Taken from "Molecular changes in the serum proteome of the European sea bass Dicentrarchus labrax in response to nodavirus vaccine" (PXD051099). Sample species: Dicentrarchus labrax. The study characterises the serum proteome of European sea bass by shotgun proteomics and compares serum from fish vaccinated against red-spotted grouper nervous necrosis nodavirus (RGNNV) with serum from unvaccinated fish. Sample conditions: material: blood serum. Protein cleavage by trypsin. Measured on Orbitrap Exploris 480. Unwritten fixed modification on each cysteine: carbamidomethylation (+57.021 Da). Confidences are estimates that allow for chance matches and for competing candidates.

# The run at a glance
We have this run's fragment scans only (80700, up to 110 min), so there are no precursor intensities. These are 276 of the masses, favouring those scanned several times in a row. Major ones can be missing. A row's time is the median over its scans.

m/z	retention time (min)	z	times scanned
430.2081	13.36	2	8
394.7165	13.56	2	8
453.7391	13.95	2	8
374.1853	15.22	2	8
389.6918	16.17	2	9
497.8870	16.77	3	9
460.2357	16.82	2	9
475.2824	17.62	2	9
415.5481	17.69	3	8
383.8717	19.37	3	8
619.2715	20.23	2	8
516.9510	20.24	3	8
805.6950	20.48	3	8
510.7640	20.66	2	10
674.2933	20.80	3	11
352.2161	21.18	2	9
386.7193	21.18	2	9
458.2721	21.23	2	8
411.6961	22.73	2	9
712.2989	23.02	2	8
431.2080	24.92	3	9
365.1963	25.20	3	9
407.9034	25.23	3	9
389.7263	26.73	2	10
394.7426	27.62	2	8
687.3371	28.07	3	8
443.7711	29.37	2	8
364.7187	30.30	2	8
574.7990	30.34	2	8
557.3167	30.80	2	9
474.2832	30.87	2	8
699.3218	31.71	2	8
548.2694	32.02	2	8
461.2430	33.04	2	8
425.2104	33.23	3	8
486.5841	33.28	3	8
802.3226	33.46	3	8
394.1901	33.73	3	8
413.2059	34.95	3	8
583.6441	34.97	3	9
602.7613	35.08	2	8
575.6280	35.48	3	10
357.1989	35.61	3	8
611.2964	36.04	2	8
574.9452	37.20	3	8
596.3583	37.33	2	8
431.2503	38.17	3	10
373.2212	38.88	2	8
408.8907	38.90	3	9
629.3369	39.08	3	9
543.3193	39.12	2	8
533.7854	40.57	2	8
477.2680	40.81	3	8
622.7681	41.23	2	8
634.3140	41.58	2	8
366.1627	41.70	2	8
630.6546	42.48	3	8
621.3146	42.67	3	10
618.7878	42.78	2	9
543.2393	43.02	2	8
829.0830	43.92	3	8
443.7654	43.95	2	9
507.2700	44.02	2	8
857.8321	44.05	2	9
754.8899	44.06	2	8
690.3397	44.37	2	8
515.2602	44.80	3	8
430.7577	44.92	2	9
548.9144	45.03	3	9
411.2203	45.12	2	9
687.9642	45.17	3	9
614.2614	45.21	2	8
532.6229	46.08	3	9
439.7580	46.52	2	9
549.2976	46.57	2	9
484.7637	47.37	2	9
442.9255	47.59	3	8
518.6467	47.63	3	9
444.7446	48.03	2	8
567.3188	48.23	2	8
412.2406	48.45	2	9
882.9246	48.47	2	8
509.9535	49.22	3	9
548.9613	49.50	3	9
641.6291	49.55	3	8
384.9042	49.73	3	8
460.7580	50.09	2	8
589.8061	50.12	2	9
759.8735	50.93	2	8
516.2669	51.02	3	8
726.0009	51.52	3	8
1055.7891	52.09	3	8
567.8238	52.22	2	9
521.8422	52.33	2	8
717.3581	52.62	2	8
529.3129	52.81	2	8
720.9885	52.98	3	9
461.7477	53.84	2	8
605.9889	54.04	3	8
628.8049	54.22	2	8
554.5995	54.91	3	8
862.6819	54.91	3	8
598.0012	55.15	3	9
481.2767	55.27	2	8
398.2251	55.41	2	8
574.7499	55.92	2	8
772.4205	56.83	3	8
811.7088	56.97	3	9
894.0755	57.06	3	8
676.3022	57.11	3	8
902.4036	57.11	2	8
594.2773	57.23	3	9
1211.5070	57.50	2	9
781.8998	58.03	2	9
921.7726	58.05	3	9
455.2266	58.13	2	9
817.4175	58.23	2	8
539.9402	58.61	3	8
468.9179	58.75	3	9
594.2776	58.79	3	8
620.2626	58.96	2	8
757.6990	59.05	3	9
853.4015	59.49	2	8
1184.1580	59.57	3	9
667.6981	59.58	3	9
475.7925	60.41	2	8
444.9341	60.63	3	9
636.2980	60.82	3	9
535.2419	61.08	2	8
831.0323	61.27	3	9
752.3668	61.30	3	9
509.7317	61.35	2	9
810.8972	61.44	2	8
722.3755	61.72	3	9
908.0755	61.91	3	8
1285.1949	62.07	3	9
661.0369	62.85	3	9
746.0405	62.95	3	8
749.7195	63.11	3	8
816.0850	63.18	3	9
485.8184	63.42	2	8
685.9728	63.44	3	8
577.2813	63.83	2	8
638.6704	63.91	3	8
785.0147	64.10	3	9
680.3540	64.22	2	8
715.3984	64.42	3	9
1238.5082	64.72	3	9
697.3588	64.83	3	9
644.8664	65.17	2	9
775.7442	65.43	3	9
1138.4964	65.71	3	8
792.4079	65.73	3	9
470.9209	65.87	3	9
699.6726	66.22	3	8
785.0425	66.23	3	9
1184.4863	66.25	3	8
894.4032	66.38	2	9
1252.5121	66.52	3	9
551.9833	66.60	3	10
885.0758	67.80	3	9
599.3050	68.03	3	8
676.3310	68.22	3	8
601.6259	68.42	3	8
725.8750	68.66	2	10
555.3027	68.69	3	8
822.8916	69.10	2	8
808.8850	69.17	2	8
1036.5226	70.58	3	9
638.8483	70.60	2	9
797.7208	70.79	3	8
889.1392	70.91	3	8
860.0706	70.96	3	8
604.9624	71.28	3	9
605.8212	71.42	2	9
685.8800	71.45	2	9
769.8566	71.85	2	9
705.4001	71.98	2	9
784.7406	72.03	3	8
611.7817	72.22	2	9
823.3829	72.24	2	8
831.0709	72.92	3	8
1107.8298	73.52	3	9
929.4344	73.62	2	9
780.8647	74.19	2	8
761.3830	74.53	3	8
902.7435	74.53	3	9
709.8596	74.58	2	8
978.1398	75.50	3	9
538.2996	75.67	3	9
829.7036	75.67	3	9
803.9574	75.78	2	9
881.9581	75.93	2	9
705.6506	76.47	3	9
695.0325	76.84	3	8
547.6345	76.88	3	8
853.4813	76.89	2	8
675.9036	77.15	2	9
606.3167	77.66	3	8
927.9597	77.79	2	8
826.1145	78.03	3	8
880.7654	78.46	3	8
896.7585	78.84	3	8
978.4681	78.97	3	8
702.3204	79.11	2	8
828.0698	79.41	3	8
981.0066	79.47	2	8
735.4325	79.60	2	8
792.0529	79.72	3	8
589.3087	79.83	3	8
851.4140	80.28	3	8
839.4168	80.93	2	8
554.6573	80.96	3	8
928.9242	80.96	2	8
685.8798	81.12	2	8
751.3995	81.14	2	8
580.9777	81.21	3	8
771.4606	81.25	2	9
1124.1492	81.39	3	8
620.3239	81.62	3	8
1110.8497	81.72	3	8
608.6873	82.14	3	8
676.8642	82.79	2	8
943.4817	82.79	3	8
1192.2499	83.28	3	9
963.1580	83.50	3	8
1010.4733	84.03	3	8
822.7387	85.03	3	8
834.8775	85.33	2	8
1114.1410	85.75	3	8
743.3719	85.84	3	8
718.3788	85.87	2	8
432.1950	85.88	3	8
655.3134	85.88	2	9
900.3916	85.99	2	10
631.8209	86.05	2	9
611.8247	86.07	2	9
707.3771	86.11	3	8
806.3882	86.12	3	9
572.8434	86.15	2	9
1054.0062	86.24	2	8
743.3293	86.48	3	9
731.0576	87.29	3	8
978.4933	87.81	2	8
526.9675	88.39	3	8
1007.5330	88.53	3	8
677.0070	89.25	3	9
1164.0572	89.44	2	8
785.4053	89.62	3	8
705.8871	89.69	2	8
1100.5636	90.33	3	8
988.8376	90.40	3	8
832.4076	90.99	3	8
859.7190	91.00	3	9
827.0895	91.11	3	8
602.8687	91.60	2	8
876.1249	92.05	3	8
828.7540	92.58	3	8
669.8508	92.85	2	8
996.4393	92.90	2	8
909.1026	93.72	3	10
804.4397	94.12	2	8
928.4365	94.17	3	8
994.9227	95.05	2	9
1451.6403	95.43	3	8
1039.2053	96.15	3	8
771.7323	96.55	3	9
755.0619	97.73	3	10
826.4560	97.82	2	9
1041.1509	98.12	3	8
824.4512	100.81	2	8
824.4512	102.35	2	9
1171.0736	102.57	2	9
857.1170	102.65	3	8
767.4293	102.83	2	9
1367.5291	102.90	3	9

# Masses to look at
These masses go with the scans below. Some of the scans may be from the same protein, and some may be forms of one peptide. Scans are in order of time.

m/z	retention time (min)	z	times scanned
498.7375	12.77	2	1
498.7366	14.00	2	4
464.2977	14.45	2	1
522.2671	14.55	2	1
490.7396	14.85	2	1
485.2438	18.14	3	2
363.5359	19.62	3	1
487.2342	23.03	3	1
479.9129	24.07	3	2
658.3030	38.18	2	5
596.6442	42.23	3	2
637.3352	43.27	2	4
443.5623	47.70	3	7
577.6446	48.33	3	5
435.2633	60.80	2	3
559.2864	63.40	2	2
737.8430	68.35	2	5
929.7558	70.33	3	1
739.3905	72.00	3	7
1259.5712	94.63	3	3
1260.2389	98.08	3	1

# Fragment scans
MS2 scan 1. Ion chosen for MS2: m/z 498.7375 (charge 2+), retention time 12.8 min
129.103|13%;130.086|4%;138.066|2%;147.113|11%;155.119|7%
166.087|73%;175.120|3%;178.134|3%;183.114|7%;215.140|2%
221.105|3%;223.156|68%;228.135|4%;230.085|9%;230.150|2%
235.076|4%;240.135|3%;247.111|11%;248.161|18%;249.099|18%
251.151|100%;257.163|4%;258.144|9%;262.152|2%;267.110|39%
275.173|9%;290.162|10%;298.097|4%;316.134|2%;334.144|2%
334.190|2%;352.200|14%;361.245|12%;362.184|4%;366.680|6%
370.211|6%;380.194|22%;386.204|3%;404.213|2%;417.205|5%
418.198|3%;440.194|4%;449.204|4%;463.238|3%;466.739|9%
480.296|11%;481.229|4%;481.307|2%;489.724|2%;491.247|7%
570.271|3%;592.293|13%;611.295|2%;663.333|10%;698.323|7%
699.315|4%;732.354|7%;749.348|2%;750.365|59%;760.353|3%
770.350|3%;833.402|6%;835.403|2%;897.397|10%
Marked peaks: 147.113 = y1; 275.173 = y2; 404.213 = y3; 491.247 = y4; 592.293 = y5; 663.333 = y6; 750.365 = y7; 897.397 = y8; 449.204 = y8(2+); 247.111 = b2; 334.144 = b3; 129.103 = y1-18; 130.086 = y1-17; 257.163 = y2-18; 258.144 = y2-17; 386.204 = y3-18; 732.354 = y7-18; 366.680 = y7-18(2+); 833.402 = y8-64; 417.205 = y8-64(2+); 440.194 = y8-18(2+); 183.114 = b2-64; 316.134 = b3-18; 466.739 = parent-64(2+)
First choice: VM[+15.9949]SATSEQK
How sure: secure
Runners-up: nothing close

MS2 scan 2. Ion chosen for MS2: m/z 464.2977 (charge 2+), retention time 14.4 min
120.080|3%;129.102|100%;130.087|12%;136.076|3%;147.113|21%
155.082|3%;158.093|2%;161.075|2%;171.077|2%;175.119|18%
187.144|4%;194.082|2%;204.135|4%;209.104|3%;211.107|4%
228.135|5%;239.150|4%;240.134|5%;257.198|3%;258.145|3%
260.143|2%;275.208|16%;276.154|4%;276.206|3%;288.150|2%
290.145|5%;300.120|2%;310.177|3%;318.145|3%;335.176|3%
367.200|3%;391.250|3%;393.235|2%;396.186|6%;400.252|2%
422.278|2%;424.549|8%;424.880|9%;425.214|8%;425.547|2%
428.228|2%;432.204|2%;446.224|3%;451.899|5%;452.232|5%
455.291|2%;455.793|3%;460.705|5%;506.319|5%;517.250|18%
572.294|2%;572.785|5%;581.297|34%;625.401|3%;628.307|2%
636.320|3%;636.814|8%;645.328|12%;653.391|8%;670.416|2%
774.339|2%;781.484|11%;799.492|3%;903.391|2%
Marked peaks: 147.113 = y1; 275.208 = y2; 422.278 = y3; 393.235 = b3; 506.319 = b4; 653.391 = b5; 781.484 = b6; 391.250 = b6(2+); 129.102 = y1-18; 130.087 = y1-17; 257.198 = y2-18; 239.150 = b2-17; 455.291 = parent-18(2+); 120.080 = Imm-F
First choice: VRHIFKK
How sure: probable
Runners-up: nothing close

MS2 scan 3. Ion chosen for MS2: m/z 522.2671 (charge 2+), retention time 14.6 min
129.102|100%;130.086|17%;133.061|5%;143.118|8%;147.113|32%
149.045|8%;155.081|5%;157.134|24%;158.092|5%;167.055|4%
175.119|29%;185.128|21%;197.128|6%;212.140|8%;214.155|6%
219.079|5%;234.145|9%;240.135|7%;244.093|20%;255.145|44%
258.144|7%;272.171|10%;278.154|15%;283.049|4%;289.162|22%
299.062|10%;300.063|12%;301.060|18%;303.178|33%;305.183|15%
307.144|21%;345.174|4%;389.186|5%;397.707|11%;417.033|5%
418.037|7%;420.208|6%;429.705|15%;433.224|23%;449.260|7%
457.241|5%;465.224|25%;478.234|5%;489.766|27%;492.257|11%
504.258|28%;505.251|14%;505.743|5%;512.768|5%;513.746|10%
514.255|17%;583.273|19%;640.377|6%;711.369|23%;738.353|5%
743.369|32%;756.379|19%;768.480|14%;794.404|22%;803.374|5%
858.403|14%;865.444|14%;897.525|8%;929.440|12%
Marked peaks: 147.113 = y1; 234.145 = y2; 305.183 = y3; 420.208 = y4; 583.273 = y5; 711.369 = y6; 858.403 = y7; 429.705 = y7(2+); 929.440 = y8; 465.224 = y8(2+); 185.128 = b2; 738.353 = b6; 129.102 = y1-18; 130.086 = y1-17; 794.404 = y7-64; 397.707 = y7-64(2+); 865.444 = y8-64; 433.224 = y8-64(2+); 157.134 = a2; 489.766 = parent-64(2+); 478.234 = int(KYDA)
First choice: IAM[+15.9949]KYDASK isolated at M+1
How sure: secure
Runners-up: nothing close

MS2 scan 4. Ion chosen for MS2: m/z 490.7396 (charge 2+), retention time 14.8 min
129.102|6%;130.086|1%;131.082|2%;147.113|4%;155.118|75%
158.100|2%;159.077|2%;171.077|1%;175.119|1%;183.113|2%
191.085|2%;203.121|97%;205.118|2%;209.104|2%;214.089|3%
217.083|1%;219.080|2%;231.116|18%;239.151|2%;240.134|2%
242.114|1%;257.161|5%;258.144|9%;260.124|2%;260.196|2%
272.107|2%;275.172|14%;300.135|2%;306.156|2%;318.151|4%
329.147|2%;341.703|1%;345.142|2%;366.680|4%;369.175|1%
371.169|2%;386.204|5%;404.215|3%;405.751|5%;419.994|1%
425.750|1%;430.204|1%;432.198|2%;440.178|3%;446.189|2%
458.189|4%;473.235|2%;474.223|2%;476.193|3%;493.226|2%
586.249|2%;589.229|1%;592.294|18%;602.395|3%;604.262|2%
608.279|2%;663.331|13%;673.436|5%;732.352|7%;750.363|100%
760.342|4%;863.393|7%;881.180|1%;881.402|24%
Against scan 1, this peptide measures about 16.00 Da lighter. Shared peaks include that scan's y1, y2, y3, y5, y6 and y7. Moved by the same mass: that scan's b2 to 231.116, b3 to 318.151, y8 to 881.402.
Marked peaks: 147.113 = y1; 275.172 = y2; 404.215 = y3; 592.294 = y5; 663.331 = y6; 750.363 = y7; 881.402 = y8; 231.116 = b2; 318.151 = b3; 129.102 = y1-18; 130.086 = y1-17; 257.161 = y2-18; 258.144 = y2-17; 386.204 = y3-18; 473.235 = y4-18; 474.223 = y4-17; 732.352 = y7-18; 366.680 = y7-18(2+); 863.393 = y8-18; 432.198 = y8-18(2+); 300.135 = b3-18; 203.121 = a2; 131.082 = int(SA-28); 159.077 = int(SA); 191.085 = int(MS-28); 217.083 = int(SE); 219.080 = int(MS); 242.114 = int(SAT-18); 260.124 = int(SAT); 345.142 = int(SEQ); 446.189 = int(TSEQ)
First choice: VMSATSEQK
How sure: secure
Runners-up: nothing close

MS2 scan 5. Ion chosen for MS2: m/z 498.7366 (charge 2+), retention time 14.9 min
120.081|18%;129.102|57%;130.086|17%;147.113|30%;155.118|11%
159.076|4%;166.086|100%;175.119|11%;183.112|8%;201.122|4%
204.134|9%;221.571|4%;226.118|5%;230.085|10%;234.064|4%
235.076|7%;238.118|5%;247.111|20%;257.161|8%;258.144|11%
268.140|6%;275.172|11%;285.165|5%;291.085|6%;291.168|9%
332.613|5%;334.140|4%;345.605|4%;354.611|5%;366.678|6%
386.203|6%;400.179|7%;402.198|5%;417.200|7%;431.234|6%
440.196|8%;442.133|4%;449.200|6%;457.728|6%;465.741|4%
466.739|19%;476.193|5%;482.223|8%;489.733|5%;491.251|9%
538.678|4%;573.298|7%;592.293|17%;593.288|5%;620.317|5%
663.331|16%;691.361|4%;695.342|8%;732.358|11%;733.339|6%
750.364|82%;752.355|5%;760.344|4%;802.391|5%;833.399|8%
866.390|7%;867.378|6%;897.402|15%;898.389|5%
Same precursor as scan 1, but 2 min later. Shared peaks include scan 1's y1, y2, y4, y5, y6, y7, y8 and y8(2+).
Marked peaks: 147.113 = y1; 275.172 = y2; 491.251 = y4; 592.293 = y5; 663.331 = y6; 750.364 = y7; 897.402 = y8; 449.200 = y8(2+); 247.111 = b2; 334.140 = b3; 129.102 = y1-18; 130.086 = y1-17; 257.161 = y2-18; 258.144 = y2-17; 386.203 = y3-18; 732.358 = y7-18; 733.339 = y7-17; 366.678 = y7-18(2+); 833.399 = y8-64; 440.196 = y8-18(2+); 183.112 = b2-64; 466.739 = parent-64(2+); 489.733 = parent-18(2+)
First choice: VM[+15.9949]SATSEQK
How sure: secure
Runners-up: nothing close

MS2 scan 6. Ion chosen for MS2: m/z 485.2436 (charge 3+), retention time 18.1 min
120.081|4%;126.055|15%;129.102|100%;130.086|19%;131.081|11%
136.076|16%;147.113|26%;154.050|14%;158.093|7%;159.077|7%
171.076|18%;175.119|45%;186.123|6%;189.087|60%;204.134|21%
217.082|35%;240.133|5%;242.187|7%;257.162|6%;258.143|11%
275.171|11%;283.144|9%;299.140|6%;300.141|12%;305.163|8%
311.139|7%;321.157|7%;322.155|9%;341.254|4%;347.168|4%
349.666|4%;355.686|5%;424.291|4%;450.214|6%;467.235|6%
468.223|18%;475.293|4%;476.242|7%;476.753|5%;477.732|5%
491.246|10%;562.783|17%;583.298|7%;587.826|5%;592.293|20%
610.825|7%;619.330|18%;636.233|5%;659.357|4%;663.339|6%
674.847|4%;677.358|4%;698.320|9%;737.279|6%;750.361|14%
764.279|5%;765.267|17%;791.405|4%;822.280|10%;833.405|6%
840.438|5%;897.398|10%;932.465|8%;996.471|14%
Compared with scan 1, this peptide measures about 457.25 Da heavier. Recurring here: scan 1's y1, y2, y4, y5, y7 and y8.
Marked peaks: 147.113 = y1; 275.171 = y2; 491.246 = y4; 592.293 = y5; 750.361 = y7; 897.398 = y8; 996.471 = y9; 562.783 = y10(2+); 619.330 = y11(2+); 217.082 = b2; 129.102 = y1-18; 130.086 = y1-17; 257.162 = y2-18; 258.143 = y2-17; 833.405 = y8-64; 932.465 = y9-64; 674.847 = y12-18(2+); 189.087 = a2; 341.254 = int(IKV)
First choice: SEIKVM[+15.9949]SATSEQK
How sure: secure
Runners-up: nothing close

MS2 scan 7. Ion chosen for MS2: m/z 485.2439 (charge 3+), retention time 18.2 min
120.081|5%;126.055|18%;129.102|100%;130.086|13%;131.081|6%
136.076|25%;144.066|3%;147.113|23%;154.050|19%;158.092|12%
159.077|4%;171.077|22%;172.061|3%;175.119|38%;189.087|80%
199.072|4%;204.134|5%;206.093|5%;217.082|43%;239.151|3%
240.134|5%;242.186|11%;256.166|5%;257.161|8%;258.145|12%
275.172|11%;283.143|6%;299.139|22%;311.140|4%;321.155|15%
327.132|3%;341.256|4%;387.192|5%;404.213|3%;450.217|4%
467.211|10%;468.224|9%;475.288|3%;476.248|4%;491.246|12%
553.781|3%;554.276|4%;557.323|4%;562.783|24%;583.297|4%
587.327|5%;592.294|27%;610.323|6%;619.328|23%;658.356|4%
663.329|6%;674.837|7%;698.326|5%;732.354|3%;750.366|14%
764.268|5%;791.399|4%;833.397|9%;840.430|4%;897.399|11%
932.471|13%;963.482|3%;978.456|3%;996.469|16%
Same precursor as scan 6 and at about the same time. Recurring here: that scan's y2, y4, y5, y7, y8, y9, y10(2+) and y11(2+).
Marked peaks: 147.113 = y1; 275.172 = y2; 404.213 = y3; 491.246 = y4; 592.294 = y5; 663.329 = y6; 750.366 = y7; 897.399 = y8; 996.469 = y9; 562.783 = y10(2+); 619.328 = y11(2+); 217.082 = b2; 557.323 = b5; 791.399 = b7; 963.482 = b9; 129.102 = y1-18; 130.086 = y1-17; 257.161 = y2-18; 258.145 = y2-17; 387.192 = y3-17; 732.354 = y7-18; 833.397 = y8-64; 932.471 = y9-64; 978.456 = y9-18; 553.781 = y10-18(2+); 554.276 = y10-17(2+); 587.327 = y11-64(2+); 610.323 = y11-18(2+); 674.837 = y12-18(2+); 199.072 = b2-18; 189.087 = a2; 131.081 = int(SA-28); 159.077 = int(SA); 242.186 = int(IK); 341.256 = int(IKV)
First choice: SEIKVM[+15.9949]SATSEQK
How sure: secure
Runners-up: nothing close

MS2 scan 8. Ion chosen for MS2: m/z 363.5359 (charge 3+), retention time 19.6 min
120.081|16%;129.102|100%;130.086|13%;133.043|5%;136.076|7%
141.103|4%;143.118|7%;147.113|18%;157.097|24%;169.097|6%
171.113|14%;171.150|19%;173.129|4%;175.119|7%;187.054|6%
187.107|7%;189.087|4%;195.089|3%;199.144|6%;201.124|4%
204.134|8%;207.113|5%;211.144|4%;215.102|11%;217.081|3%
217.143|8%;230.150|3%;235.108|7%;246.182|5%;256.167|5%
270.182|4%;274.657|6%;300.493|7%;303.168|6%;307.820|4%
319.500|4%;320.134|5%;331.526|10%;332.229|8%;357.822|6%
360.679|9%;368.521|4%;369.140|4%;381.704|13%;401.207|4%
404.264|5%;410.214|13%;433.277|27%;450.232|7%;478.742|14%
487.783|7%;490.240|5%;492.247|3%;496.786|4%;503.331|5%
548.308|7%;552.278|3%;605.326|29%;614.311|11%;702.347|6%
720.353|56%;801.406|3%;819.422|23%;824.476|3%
Marked peaks: 147.113 = y1; 204.134 = y2; 332.229 = y3; 433.277 = y4; 217.143 = y4(2+); 548.308 = y5; 274.657 = y5(2+); 605.326 = y6; 303.168 = y6(2+); 720.353 = y7; 360.679 = y7(2+); 819.422 = y8; 410.214 = y8(2+); 171.113 = b2; 270.182 = b3; 129.102 = y1-18; 130.086 = y1-17; 187.107 = y2-17; 702.347 = y7-18; 801.406 = y8-18; 401.207 = y8-18(2+); 143.118 = a2; 157.097 = int(GV); 171.150 = int(VV-28); 189.087 = int(N[+0.9840]T-28); 199.144 = int(VV); 215.102 = int(VD); 217.081 = int(N[+0.9840]T); 230.150 = int(TK); 256.167 = int(GVV)
First choice: LGVVDGN[+0.9840]TKGK
How sure: secure
Runners-up: nothing close

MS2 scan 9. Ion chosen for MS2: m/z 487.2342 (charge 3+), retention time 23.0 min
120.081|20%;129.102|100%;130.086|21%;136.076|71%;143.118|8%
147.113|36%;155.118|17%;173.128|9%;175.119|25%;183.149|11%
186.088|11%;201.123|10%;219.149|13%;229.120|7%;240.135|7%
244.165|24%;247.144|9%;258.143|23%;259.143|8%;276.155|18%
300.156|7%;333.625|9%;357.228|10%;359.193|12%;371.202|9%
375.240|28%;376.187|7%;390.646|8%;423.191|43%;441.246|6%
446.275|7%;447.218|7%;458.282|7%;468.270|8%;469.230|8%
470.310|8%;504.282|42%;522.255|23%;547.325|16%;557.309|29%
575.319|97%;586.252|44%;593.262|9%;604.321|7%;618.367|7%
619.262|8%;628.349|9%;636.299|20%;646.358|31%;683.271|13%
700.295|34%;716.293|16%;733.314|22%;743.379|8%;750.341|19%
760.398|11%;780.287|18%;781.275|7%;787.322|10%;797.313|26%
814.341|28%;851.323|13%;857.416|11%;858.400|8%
Marked peaks: 147.113 = y1; 276.155 = y2; 423.191 = y3; 586.252 = y4; 700.295 = y5; 814.341 = y6; 375.240 = b3; 504.282 = b4; 575.319 = b5; 646.358 = b6; 760.398 = b7; 129.102 = y1-18; 130.086 = y1-17; 258.143 = y2-18; 359.193 = y3-64; 522.255 = y4-64; 636.299 = y5-64; 683.271 = y5-17; 750.341 = y6-64; 797.313 = y6-17; 259.143 = b2-17; 357.228 = b3-18; 557.309 = b5-18; 628.349 = b6-18; 743.379 = b7-17; 857.416 = b8-17; 547.325 = a5; 186.088 = int(AN); 201.123 = int(VE-28); 219.149 = int(FV-28); 229.120 = int(VE); 247.144 = int(FV); 300.156 = int(VEA); 376.187 = int(FVE); 120.081 = Imm-F; 136.076 = Imm-Y
First choice: KFVEAANNYM[+15.9949]EK
How sure: secure
Runners-up: nothing close

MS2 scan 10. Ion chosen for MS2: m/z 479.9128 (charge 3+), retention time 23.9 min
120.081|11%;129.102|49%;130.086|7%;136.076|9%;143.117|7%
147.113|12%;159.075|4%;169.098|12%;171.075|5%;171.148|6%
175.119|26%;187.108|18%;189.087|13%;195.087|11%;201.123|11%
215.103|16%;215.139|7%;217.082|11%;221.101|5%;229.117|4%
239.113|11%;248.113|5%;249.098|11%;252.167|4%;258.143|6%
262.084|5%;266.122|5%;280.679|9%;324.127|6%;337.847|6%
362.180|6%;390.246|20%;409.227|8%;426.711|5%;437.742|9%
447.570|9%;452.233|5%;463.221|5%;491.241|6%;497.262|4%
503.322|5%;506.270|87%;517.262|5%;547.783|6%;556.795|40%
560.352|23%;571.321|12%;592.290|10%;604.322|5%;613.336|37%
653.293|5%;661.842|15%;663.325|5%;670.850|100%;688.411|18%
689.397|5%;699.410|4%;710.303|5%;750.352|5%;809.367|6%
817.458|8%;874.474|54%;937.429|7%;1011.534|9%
Compared with scan 6, the neutral mass is about 15.99 Da lighter. Recurring here: that scan's b2, y1, y4, y5 and y7.
Marked peaks: 147.113 = y1; 491.241 = y4; 592.290 = y5; 663.325 = y6; 750.352 = y7; 217.082 = b2; 129.102 = y1-18; 130.086 = y1-17; 258.143 = y2-17; 189.087 = a2
First choice: SEIKVMSATSEQK
How sure: probable
Runners-up: nothing close

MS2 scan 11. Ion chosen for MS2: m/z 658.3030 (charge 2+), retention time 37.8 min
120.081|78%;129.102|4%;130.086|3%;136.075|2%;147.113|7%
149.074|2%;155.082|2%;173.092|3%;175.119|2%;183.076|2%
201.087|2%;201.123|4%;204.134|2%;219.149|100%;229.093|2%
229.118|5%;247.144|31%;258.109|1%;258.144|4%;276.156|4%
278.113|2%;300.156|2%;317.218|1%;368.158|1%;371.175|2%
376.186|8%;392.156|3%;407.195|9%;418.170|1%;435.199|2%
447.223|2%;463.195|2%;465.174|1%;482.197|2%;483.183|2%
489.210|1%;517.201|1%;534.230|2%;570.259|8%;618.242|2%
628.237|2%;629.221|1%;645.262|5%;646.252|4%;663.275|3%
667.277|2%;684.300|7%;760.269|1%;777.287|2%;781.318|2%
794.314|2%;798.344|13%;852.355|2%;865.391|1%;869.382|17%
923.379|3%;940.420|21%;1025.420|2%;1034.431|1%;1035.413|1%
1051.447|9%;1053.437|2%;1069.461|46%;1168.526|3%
Marked peaks: 147.113 = y1; 276.156 = y2; 407.195 = y3; 570.259 = y4; 684.300 = y5; 798.344 = y6; 869.382 = y7; 435.199 = y7(2+); 940.420 = y8; 1069.461 = y9; 1168.526 = y10; 247.144 = b2; 376.186 = b3; 447.223 = b4; 129.102 = y1-18; 130.086 = y1-17; 258.144 = y2-18; 667.277 = y5-17; 781.318 = y6-17; 852.355 = y7-17; 1051.447 = y9-18; 219.149 = a2; 173.092 = int(EA-28); 183.076 = int(EA-18); 201.087 = int(EA); 201.123 = int(VE-28); 229.093 = int(NN); 229.118 = int(VE); 278.113 = int(NY); 300.156 = int(VEA); 392.156 = int(NNY); 463.195 = int(ANNY); 120.081 = Imm-F; 136.075 = Imm-Y
First choice: FVEAANNYMEK
How sure: secure
Runners-up: nothing close

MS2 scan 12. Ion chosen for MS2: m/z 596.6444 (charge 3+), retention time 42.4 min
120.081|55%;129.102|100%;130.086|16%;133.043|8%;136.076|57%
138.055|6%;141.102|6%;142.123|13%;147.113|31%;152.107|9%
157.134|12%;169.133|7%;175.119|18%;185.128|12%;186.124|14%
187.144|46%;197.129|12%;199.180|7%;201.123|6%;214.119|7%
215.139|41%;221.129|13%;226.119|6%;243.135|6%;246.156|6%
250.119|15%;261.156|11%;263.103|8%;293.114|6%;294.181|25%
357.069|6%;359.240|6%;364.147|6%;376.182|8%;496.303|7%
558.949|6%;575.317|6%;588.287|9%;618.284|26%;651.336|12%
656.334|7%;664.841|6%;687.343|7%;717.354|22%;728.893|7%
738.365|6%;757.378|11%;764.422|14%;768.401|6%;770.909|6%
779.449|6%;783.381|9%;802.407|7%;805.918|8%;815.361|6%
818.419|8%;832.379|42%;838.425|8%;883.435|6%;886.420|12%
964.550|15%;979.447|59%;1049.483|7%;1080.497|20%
Marked peaks: 147.113 = y1; 294.181 = y2; 651.336 = y5; 764.422 = y6; 664.841 = y11(2+); 728.893 = y12(2+); 802.407 = y13(2+); 558.949 = y14(3+); 185.128 = b2; 129.102 = y1-18; 130.086 = y1-17; 656.334 = y11-17(2+); 157.134 = a2; 575.317 = parent-64(3+); 120.081 = Imm-F; 136.076 = Imm-Y
First choice: IAM[+15.9949]KYDASKIEVEFK
How sure: secure
Runners-up: nothing close
Probable co-eluting peptide: LTFDVNQDNK, charge 2, m/z 597.29; its peaks: 215.139 = b2; 261.156 = y2; 376.182 = y3; 618.284 = y5; 717.354 = y6; 832.379 = y7; 979.447 = y8; 1080.497 = y9

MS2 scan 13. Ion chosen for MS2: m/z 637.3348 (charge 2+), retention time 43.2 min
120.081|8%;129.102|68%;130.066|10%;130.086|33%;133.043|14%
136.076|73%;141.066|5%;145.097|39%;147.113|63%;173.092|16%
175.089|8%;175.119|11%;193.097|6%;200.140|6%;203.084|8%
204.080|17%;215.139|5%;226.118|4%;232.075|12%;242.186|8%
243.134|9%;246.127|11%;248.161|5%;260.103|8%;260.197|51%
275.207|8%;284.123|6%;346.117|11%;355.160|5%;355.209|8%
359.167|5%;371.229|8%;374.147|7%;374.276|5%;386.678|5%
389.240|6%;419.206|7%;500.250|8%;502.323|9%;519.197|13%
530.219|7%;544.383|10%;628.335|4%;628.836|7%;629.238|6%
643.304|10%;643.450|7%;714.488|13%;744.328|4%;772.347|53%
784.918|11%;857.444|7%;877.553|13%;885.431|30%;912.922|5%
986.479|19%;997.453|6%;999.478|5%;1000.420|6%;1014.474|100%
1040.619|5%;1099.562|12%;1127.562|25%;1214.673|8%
Marked peaks: 147.113 = y1; 260.197 = y2; 389.240 = y3; 502.323 = y4; 530.219 = b4; 643.304 = b5; 772.347 = b6; 386.678 = b6(2+); 885.431 = b7; 1014.474 = b8; 1127.562 = b9; 129.102 = y1-18; 130.086 = y1-17; 242.186 = y2-18; 371.229 = y3-18; 1099.562 = y9-18; 997.453 = b8-17; 986.479 = a8; 628.335 = parent-18(2+); 215.139 = int(EL-28); 243.134 = int(EL)
First choice: RDEELELELK
How sure: secure
Runners-up: nothing close

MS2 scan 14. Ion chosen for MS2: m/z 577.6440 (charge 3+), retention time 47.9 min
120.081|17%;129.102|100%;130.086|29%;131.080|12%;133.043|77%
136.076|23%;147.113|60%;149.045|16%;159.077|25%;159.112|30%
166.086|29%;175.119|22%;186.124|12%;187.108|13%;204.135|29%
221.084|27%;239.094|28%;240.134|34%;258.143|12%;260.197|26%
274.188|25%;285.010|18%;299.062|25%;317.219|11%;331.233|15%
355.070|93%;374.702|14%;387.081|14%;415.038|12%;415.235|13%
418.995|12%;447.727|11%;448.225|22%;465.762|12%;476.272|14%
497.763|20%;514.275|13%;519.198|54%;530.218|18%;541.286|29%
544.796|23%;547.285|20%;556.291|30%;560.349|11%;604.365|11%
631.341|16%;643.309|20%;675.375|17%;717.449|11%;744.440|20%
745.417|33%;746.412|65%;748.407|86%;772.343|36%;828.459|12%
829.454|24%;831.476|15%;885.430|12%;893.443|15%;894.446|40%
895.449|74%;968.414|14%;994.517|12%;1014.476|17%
Compared with scan 13, this peptide measures about 457.26 Da heavier. Recurring here: scan 13's b4, b5, b6, b7, b8, y1 and y2.
Marked peaks: 147.113 = y1; 260.197 = y2; 476.272 = y4; 604.365 = y5; 717.449 = y6; 530.218 = b4; 643.309 = b5; 772.343 = b6; 885.430 = b7; 1014.476 = b8; 129.102 = y1-18; 130.086 = y1-17; 829.454 = y7-17; 415.235 = y7-17(2+)
First choice: RDEELELELKSEIK
How sure: secure
Runners-up: nothing close

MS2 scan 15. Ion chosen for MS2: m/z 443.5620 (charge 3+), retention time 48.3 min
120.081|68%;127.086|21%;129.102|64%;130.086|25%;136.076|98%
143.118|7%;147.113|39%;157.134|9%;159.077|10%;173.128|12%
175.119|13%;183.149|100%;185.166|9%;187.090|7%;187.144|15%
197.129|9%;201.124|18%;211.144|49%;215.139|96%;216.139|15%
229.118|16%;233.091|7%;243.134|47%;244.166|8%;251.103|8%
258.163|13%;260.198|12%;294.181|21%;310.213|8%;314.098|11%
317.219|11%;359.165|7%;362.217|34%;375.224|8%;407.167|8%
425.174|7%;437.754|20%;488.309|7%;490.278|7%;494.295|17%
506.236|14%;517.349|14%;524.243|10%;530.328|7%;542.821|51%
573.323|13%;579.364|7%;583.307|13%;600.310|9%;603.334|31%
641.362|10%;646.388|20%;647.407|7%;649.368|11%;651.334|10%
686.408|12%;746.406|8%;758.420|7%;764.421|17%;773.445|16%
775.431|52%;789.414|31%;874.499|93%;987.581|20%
Compared with scan 12, the neutral mass is about 459.25 Da lighter. Shared peaks include that scan's y1, y2, y5 and y6.
Marked peaks: 147.113 = y1; 294.181 = y2; 651.334 = y5; 764.421 = y6; 490.278 = y8(2+); 583.307 = y10(2+); 129.102 = y1-18; 130.086 = y1-17; 746.406 = y6-18; 874.499 = y7-18; 437.754 = y7-18(2+); 251.103 = a2; 120.081 = Imm-F; 136.076 = Imm-Y
First choice: YDASKIEVEFK
How sure: secure
Runners-up: nothing close
Probable co-eluting peptide: LEPIVEELRTK, charge 3, m/z 442.93; its peaks: 243.134 = b2; 517.349 = y4; 646.388 = y5; 775.431 = y6; 987.581 = y8

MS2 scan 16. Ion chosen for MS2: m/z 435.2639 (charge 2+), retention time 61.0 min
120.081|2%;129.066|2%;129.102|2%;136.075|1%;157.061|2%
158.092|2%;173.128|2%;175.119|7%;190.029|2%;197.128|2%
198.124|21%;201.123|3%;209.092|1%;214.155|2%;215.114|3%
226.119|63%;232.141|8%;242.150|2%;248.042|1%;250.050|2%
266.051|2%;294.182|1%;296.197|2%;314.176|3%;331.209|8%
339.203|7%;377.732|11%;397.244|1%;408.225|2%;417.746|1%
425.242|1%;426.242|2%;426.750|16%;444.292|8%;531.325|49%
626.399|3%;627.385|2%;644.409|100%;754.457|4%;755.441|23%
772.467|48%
Marked peaks: 175.119 = y1; 232.141 = y2; 331.209 = y3; 444.292 = y4; 531.325 = y5; 644.409 = y6; 772.467 = y7; 226.119 = b2; 339.203 = b3; 158.092 = y1-17; 215.114 = y2-17; 626.399 = y6-18; 627.385 = y6-17; 754.457 = y7-18; 755.441 = y7-17; 377.732 = y7-18(2+); 209.092 = b2-17; 408.225 = b4-18; 198.124 = a2; 426.750 = parent-17(2+); 173.128 = int(LS-28); 201.123 = int(LS); 214.155 = int(QL-28); 242.150 = int(QL)
First choice: PQLSLVGR
How sure: secure
Runners-up: nothing close

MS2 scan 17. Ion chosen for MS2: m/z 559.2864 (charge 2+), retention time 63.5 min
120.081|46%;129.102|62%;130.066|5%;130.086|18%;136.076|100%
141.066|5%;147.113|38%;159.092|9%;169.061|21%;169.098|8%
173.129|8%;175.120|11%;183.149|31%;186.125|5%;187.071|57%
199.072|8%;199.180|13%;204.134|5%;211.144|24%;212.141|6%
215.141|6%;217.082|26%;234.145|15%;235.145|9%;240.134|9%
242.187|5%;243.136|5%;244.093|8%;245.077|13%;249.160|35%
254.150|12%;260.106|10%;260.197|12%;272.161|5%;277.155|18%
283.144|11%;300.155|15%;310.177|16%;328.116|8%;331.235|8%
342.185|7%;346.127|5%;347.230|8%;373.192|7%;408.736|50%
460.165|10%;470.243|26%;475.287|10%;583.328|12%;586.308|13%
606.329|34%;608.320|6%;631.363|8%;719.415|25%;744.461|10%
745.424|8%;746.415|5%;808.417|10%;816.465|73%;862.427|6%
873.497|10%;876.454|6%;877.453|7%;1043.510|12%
Marked peaks: 147.113 = y1; 260.197 = y2; 631.363 = y5; 744.461 = y6; 873.497 = y7; 245.077 = b2; 129.102 = y1-18; 130.086 = y1-17; 242.187 = y2-18; 217.082 = a2; 346.127 = a3
First choice: DEELELELK
How sure: probable
Runners-up: nothing close
Probable co-eluting peptide: EGIPLMQISK, charge 2, m/z 558.31; its peaks: 187.071 = b2; 234.145 = y2; 300.155 = b3; 347.230 = y3; 475.287 = y4; 606.329 = y5; 719.415 = y6; 816.465 = y7

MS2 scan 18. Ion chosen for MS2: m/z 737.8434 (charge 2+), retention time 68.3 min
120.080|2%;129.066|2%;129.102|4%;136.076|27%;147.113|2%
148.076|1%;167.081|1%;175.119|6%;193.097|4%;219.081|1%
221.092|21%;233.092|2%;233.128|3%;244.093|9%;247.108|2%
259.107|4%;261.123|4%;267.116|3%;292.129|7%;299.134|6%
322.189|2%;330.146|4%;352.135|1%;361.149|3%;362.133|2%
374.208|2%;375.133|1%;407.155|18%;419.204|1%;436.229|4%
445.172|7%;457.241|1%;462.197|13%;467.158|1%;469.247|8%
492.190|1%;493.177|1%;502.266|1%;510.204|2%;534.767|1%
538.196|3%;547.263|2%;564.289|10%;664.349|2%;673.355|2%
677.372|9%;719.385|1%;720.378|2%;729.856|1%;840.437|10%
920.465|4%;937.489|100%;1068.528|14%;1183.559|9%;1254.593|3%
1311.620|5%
Marked peaks: 175.119 = y1; 322.189 = y2; 436.229 = y3; 564.289 = y4; 677.372 = y5; 840.437 = y6; 937.489 = y7; 469.247 = y7(2+); 1068.528 = y8; 534.767 = y8(2+); 1183.559 = y9; 1254.593 = y10; 1311.620 = y11; 221.092 = b2; 292.129 = b3; 407.155 = b4; 538.196 = b5; 419.204 = y3-17; 547.263 = y4-17; 920.465 = y7-17; 193.097 = a2; 510.204 = a5; 129.066 = int(GA); 233.128 = int(PY-28); 244.093 = int(GAD); 261.123 = int(PY); 374.208 = int(PYI); 375.133 = int(GADM); 502.266 = int(PYIQ); 120.080 = Imm-F; 136.076 = Imm-Y
First choice: YGADMPYIQNFR
How sure: secure
Runners-up: nothing close

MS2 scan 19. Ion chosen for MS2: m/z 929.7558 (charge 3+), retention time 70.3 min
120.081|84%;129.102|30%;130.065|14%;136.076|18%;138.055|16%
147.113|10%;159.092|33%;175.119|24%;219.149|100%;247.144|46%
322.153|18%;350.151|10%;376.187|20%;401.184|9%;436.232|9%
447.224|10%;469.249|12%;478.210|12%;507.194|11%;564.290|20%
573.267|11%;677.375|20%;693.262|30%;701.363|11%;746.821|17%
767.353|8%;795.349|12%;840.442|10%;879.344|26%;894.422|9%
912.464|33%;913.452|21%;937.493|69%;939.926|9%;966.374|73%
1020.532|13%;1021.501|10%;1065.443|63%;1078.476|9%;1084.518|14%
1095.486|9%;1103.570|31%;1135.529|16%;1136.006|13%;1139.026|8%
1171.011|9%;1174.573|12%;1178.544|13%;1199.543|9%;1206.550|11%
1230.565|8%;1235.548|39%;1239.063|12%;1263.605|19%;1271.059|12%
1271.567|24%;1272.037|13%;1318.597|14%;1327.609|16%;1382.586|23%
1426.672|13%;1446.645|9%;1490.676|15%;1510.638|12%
Against scan 18, the neutral mass is about 1312.57 Da heavier. Recurring here: that scan's y1, y3, y4, y5, y6, y7 and y7(2+).
Marked peaks: 175.119 = y1; 436.232 = y3; 564.290 = y4; 677.375 = y5; 840.442 = y6; 937.493 = y7; 469.249 = y7(2+); 1084.518 = y8; 1199.543 = y9; 1327.609 = y11; 1490.676 = y12; 939.926 = y15(2+); 1078.476 = y17(2+); 1171.011 = y19(2+); 1206.550 = y20(2+); 1271.059 = y21(2+); 247.144 = b2; 376.187 = b3; 447.224 = b4; 1020.532 = y8-64; 1263.605 = y11-64; 1426.672 = y12-64; 1139.026 = y19-64(2+); 1239.063 = y21-64(2+); 219.149 = a2; 120.081 = Imm-F; 136.076 = Imm-Y; 1271.567 = y21(2+) iso1
First choice: FVEAANNYMEKYGADM[+15.9949]PYIQNFR
How sure: secure
Runners-up: nothing close
Probable co-eluting peptide: WYQM[+15.9949]GIVSWGEGCDR, charge 2, m/z 930.40; its peaks: 350.151 = b2; 478.210 = b3; 693.262 = y6; 795.349 = b6; 879.344 = y7; 894.422 = b7; 966.374 = y8; 1065.443 = y9; 1235.548 = y11; 1382.586 = y12; 1510.638 = y13

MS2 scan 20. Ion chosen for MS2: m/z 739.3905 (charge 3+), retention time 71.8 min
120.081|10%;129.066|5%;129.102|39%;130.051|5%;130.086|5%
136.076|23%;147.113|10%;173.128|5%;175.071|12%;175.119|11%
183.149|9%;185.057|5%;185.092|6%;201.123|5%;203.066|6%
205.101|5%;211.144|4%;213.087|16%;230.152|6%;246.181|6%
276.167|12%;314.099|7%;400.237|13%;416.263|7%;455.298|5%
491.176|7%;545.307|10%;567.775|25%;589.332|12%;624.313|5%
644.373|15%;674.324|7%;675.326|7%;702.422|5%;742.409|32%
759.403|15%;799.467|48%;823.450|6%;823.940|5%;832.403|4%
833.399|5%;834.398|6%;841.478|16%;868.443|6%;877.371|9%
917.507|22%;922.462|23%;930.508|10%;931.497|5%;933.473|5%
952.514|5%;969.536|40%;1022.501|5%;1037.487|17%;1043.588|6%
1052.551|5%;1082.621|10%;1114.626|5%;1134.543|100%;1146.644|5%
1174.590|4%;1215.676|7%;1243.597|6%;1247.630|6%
Marked peaks: 175.119 = y1; 416.263 = y4; 545.307 = y5; 644.373 = y6; 759.403 = y7; 922.462 = y8; 1037.487 = y9; 1134.543 = y10; 567.775 = y10(2+); 1247.630 = y11; 624.313 = y11(2+); 455.298 = b4; 742.409 = b7; 841.478 = b8; 969.536 = b9; 1082.621 = b10; 952.514 = b9-17; 129.066 = int(AG); 183.149 = int(IP-28); 185.092 = int(PD-28); 211.144 = int(IP); 213.087 = int(PD); 491.176 = int(PDYD); 136.076 = Imm-Y
First choice: KNVITADVQIPDYDVEAGLR
How sure: secure
Runners-up: nothing close
Probable co-eluting peptide: ISTNVEETKTALMPIVESVR, charge 3, m/z 739.73; its peaks: 201.123 = b2; 589.332 = y5; 799.467 = y7; 930.508 = y8; 1043.588 = y9; 1114.626 = y10; 1174.590 = b11; 1215.676 = y11

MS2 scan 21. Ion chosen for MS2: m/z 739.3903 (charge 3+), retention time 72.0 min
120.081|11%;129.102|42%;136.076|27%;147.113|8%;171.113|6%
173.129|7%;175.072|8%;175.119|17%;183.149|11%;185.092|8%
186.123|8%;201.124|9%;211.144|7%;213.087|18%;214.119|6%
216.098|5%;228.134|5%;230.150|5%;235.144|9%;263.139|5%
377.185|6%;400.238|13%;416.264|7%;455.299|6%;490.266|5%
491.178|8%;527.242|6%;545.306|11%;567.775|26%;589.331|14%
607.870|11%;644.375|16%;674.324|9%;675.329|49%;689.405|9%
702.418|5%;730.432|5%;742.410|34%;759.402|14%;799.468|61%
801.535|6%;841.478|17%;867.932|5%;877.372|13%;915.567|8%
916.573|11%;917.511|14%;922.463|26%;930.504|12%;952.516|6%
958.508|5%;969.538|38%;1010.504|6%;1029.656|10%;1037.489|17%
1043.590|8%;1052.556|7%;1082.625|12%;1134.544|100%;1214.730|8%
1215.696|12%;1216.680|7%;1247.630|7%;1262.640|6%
The same precursor as scan 20 and at about the same time. Shared peaks include that scan's y5, y6, y7, y8, y9, y10, y10(2+) and y11.
Marked peaks: 175.119 = y1; 416.264 = y4; 545.306 = y5; 644.375 = y6; 759.402 = y7; 922.463 = y8; 1037.489 = y9; 1134.544 = y10; 567.775 = y10(2+); 1247.630 = y11; 455.299 = b4; 742.410 = b7; 841.478 = b8; 969.538 = b9; 1082.625 = b10; 952.516 = b9-17; 171.113 = int(GL); 183.149 = int(IP-28); 185.092 = int(PD-28); 186.123 = int(NV-28); 211.144 = int(IP); 213.087 = int(PD); 214.119 = int(NV); 228.134 = int(VQ); 491.178 = int(PDYD); 136.076 = Imm-Y
First choice: KNVITADVQIPDYDVEAGLR
How sure: secure
Runners-up: nothing close

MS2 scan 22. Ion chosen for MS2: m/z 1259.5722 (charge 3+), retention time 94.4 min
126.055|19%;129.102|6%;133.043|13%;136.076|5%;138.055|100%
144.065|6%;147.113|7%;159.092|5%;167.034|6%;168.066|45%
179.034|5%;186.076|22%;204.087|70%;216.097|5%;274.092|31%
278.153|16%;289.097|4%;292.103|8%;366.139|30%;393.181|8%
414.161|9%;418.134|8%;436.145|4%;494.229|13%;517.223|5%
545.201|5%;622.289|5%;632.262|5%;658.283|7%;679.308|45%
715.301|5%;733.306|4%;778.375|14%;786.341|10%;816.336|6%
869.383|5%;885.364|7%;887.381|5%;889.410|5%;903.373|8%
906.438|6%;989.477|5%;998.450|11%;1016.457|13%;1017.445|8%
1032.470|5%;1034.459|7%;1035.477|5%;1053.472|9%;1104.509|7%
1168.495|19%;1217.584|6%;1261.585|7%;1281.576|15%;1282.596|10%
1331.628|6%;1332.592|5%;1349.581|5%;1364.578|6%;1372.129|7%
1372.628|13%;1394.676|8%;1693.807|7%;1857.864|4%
Marked peaks: 147.113 = y1; 278.153 = y2; 393.181 = y3; 494.229 = y4; 622.289 = y5; 679.308 = y6; 778.375 = y7; 906.438 = y8; 1053.472 = y9; 1168.495 = y10; 1281.576 = y11; 1394.676 = y12; 1693.807 = y15; 1372.129 = y24(2+); 517.223 = b5; 632.262 = b6; 733.306 = b7; 1034.459 = b10; 1332.592 = b13; 129.102 = y1-18; 889.410 = y8-17; 989.477 = y9-64; 1035.477 = y9-18; 1217.584 = y11-64; 715.301 = b7-18; 816.336 = b8-18; 903.373 = b9-18; 1016.457 = b10-18; 1017.445 = b10-17; 414.161 = int(PNSD); 545.201 = int(PNSDM); 658.283 = int(PNSDML); 136.076 = Imm-Y; 1372.628 = y24(2+) iso1
First choice: SDVNTDTTSLPNSDMLQTYGNQLLDM[+15.9949]QVGQTDMK
How sure: secure
Runners-up: nothing close

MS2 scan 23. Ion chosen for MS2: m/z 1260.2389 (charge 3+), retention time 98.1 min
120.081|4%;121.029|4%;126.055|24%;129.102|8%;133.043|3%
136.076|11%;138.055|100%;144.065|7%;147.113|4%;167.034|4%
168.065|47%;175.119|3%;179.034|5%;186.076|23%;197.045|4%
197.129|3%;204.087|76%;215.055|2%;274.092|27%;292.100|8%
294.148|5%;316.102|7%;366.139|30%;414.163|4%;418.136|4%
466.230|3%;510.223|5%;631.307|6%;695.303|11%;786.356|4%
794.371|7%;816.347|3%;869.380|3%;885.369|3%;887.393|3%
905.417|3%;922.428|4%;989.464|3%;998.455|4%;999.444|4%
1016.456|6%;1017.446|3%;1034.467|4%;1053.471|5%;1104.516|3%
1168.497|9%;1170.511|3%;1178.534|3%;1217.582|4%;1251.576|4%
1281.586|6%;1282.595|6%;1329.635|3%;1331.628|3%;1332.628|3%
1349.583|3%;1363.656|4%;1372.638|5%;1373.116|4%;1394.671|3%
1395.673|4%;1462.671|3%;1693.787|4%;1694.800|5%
Marked peaks: 147.113 = y1; 294.148 = y2; 510.223 = y4; 695.303 = y6; 794.371 = y7; 922.428 = y8; 1053.471 = y9; 1168.497 = y10; 1281.586 = y11; 1394.671 = y12; 1693.787 = y15; 1034.467 = b10; 129.102 = y1-18; 631.307 = y6-64; 1217.582 = y11-64; 1016.456 = b10-18; 1017.446 = b10-17; 136.076 = Imm-Y; 1282.595 = y11 iso1; 1395.673 = y12 iso1; 1694.800 = y15 iso1
First choice: SDVNTDTTSLPNSDMLQTYGNQLLDMQVGQTDM[+15.9949]K isolated at M+2
How sure: probable
Runners-up: nothing close

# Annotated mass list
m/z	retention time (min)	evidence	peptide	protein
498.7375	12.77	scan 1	VM[+15.9949]SATSEQK	apobb.1
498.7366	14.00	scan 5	VM[+15.9949]SATSEQK	apobb.1
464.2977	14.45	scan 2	VRHIFKK	apobb.1
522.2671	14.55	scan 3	IAM[+15.9949]KYDASK isolated at M+1	apobb.1
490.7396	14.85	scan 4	VMSATSEQK	apobb.1
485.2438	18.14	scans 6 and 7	SEIKVM[+15.9949]SATSEQK	apobb.1
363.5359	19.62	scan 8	LGVVDGN[+0.9840]TKGK	apobb.1
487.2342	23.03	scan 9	KFVEAANNYM[+15.9949]EK	apobb.1
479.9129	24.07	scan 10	SEIKVMSATSEQK	apobb.1
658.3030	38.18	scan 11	FVEAANNYMEK	apobb.1
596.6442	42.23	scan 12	IAM[+15.9949]KYDASKIEVEFK	apobb.1
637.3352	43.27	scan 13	RDEELELELK	apobb.1
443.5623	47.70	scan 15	YDASKIEVEFK	apobb.1
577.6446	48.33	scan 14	RDEELELELKSEIK	apobb.1
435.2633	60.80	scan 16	PQLSLVGR	apobb.1
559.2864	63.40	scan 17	DEELELELK	apobb.1
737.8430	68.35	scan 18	YGADMPYIQNFR	apobb.1
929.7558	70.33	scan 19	FVEAANNYMEKYGADM[+15.9949]PYIQNFR	apobb.1
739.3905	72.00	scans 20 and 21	KNVITADVQIPDYDVEAGLR	apobb.1
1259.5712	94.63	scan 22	SDVNTDTTSLPNSDMLQTYGNQLLDM[+15.9949]QVGQTDMK	apobb.1
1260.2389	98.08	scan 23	SDVNTDTTSLPNSDMLQTYGNQLLDMQVGQTDM[+15.9949]K isolated at M+2	apobb.1

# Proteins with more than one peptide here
- Scans 1, 2, 3, 4, 5, 6, 7, 8, 9, 10, 11, 12, 13, 14, 15, 16, 17, 18, 19, 20, 21, 22 and 23: 17 peptides of Vitellogenin domain-containing protein (apobb.1, A0A8C4GX89). These scans cover residues 1032-1062, 1077-1084 and 1116-1217 of its 3807 residues.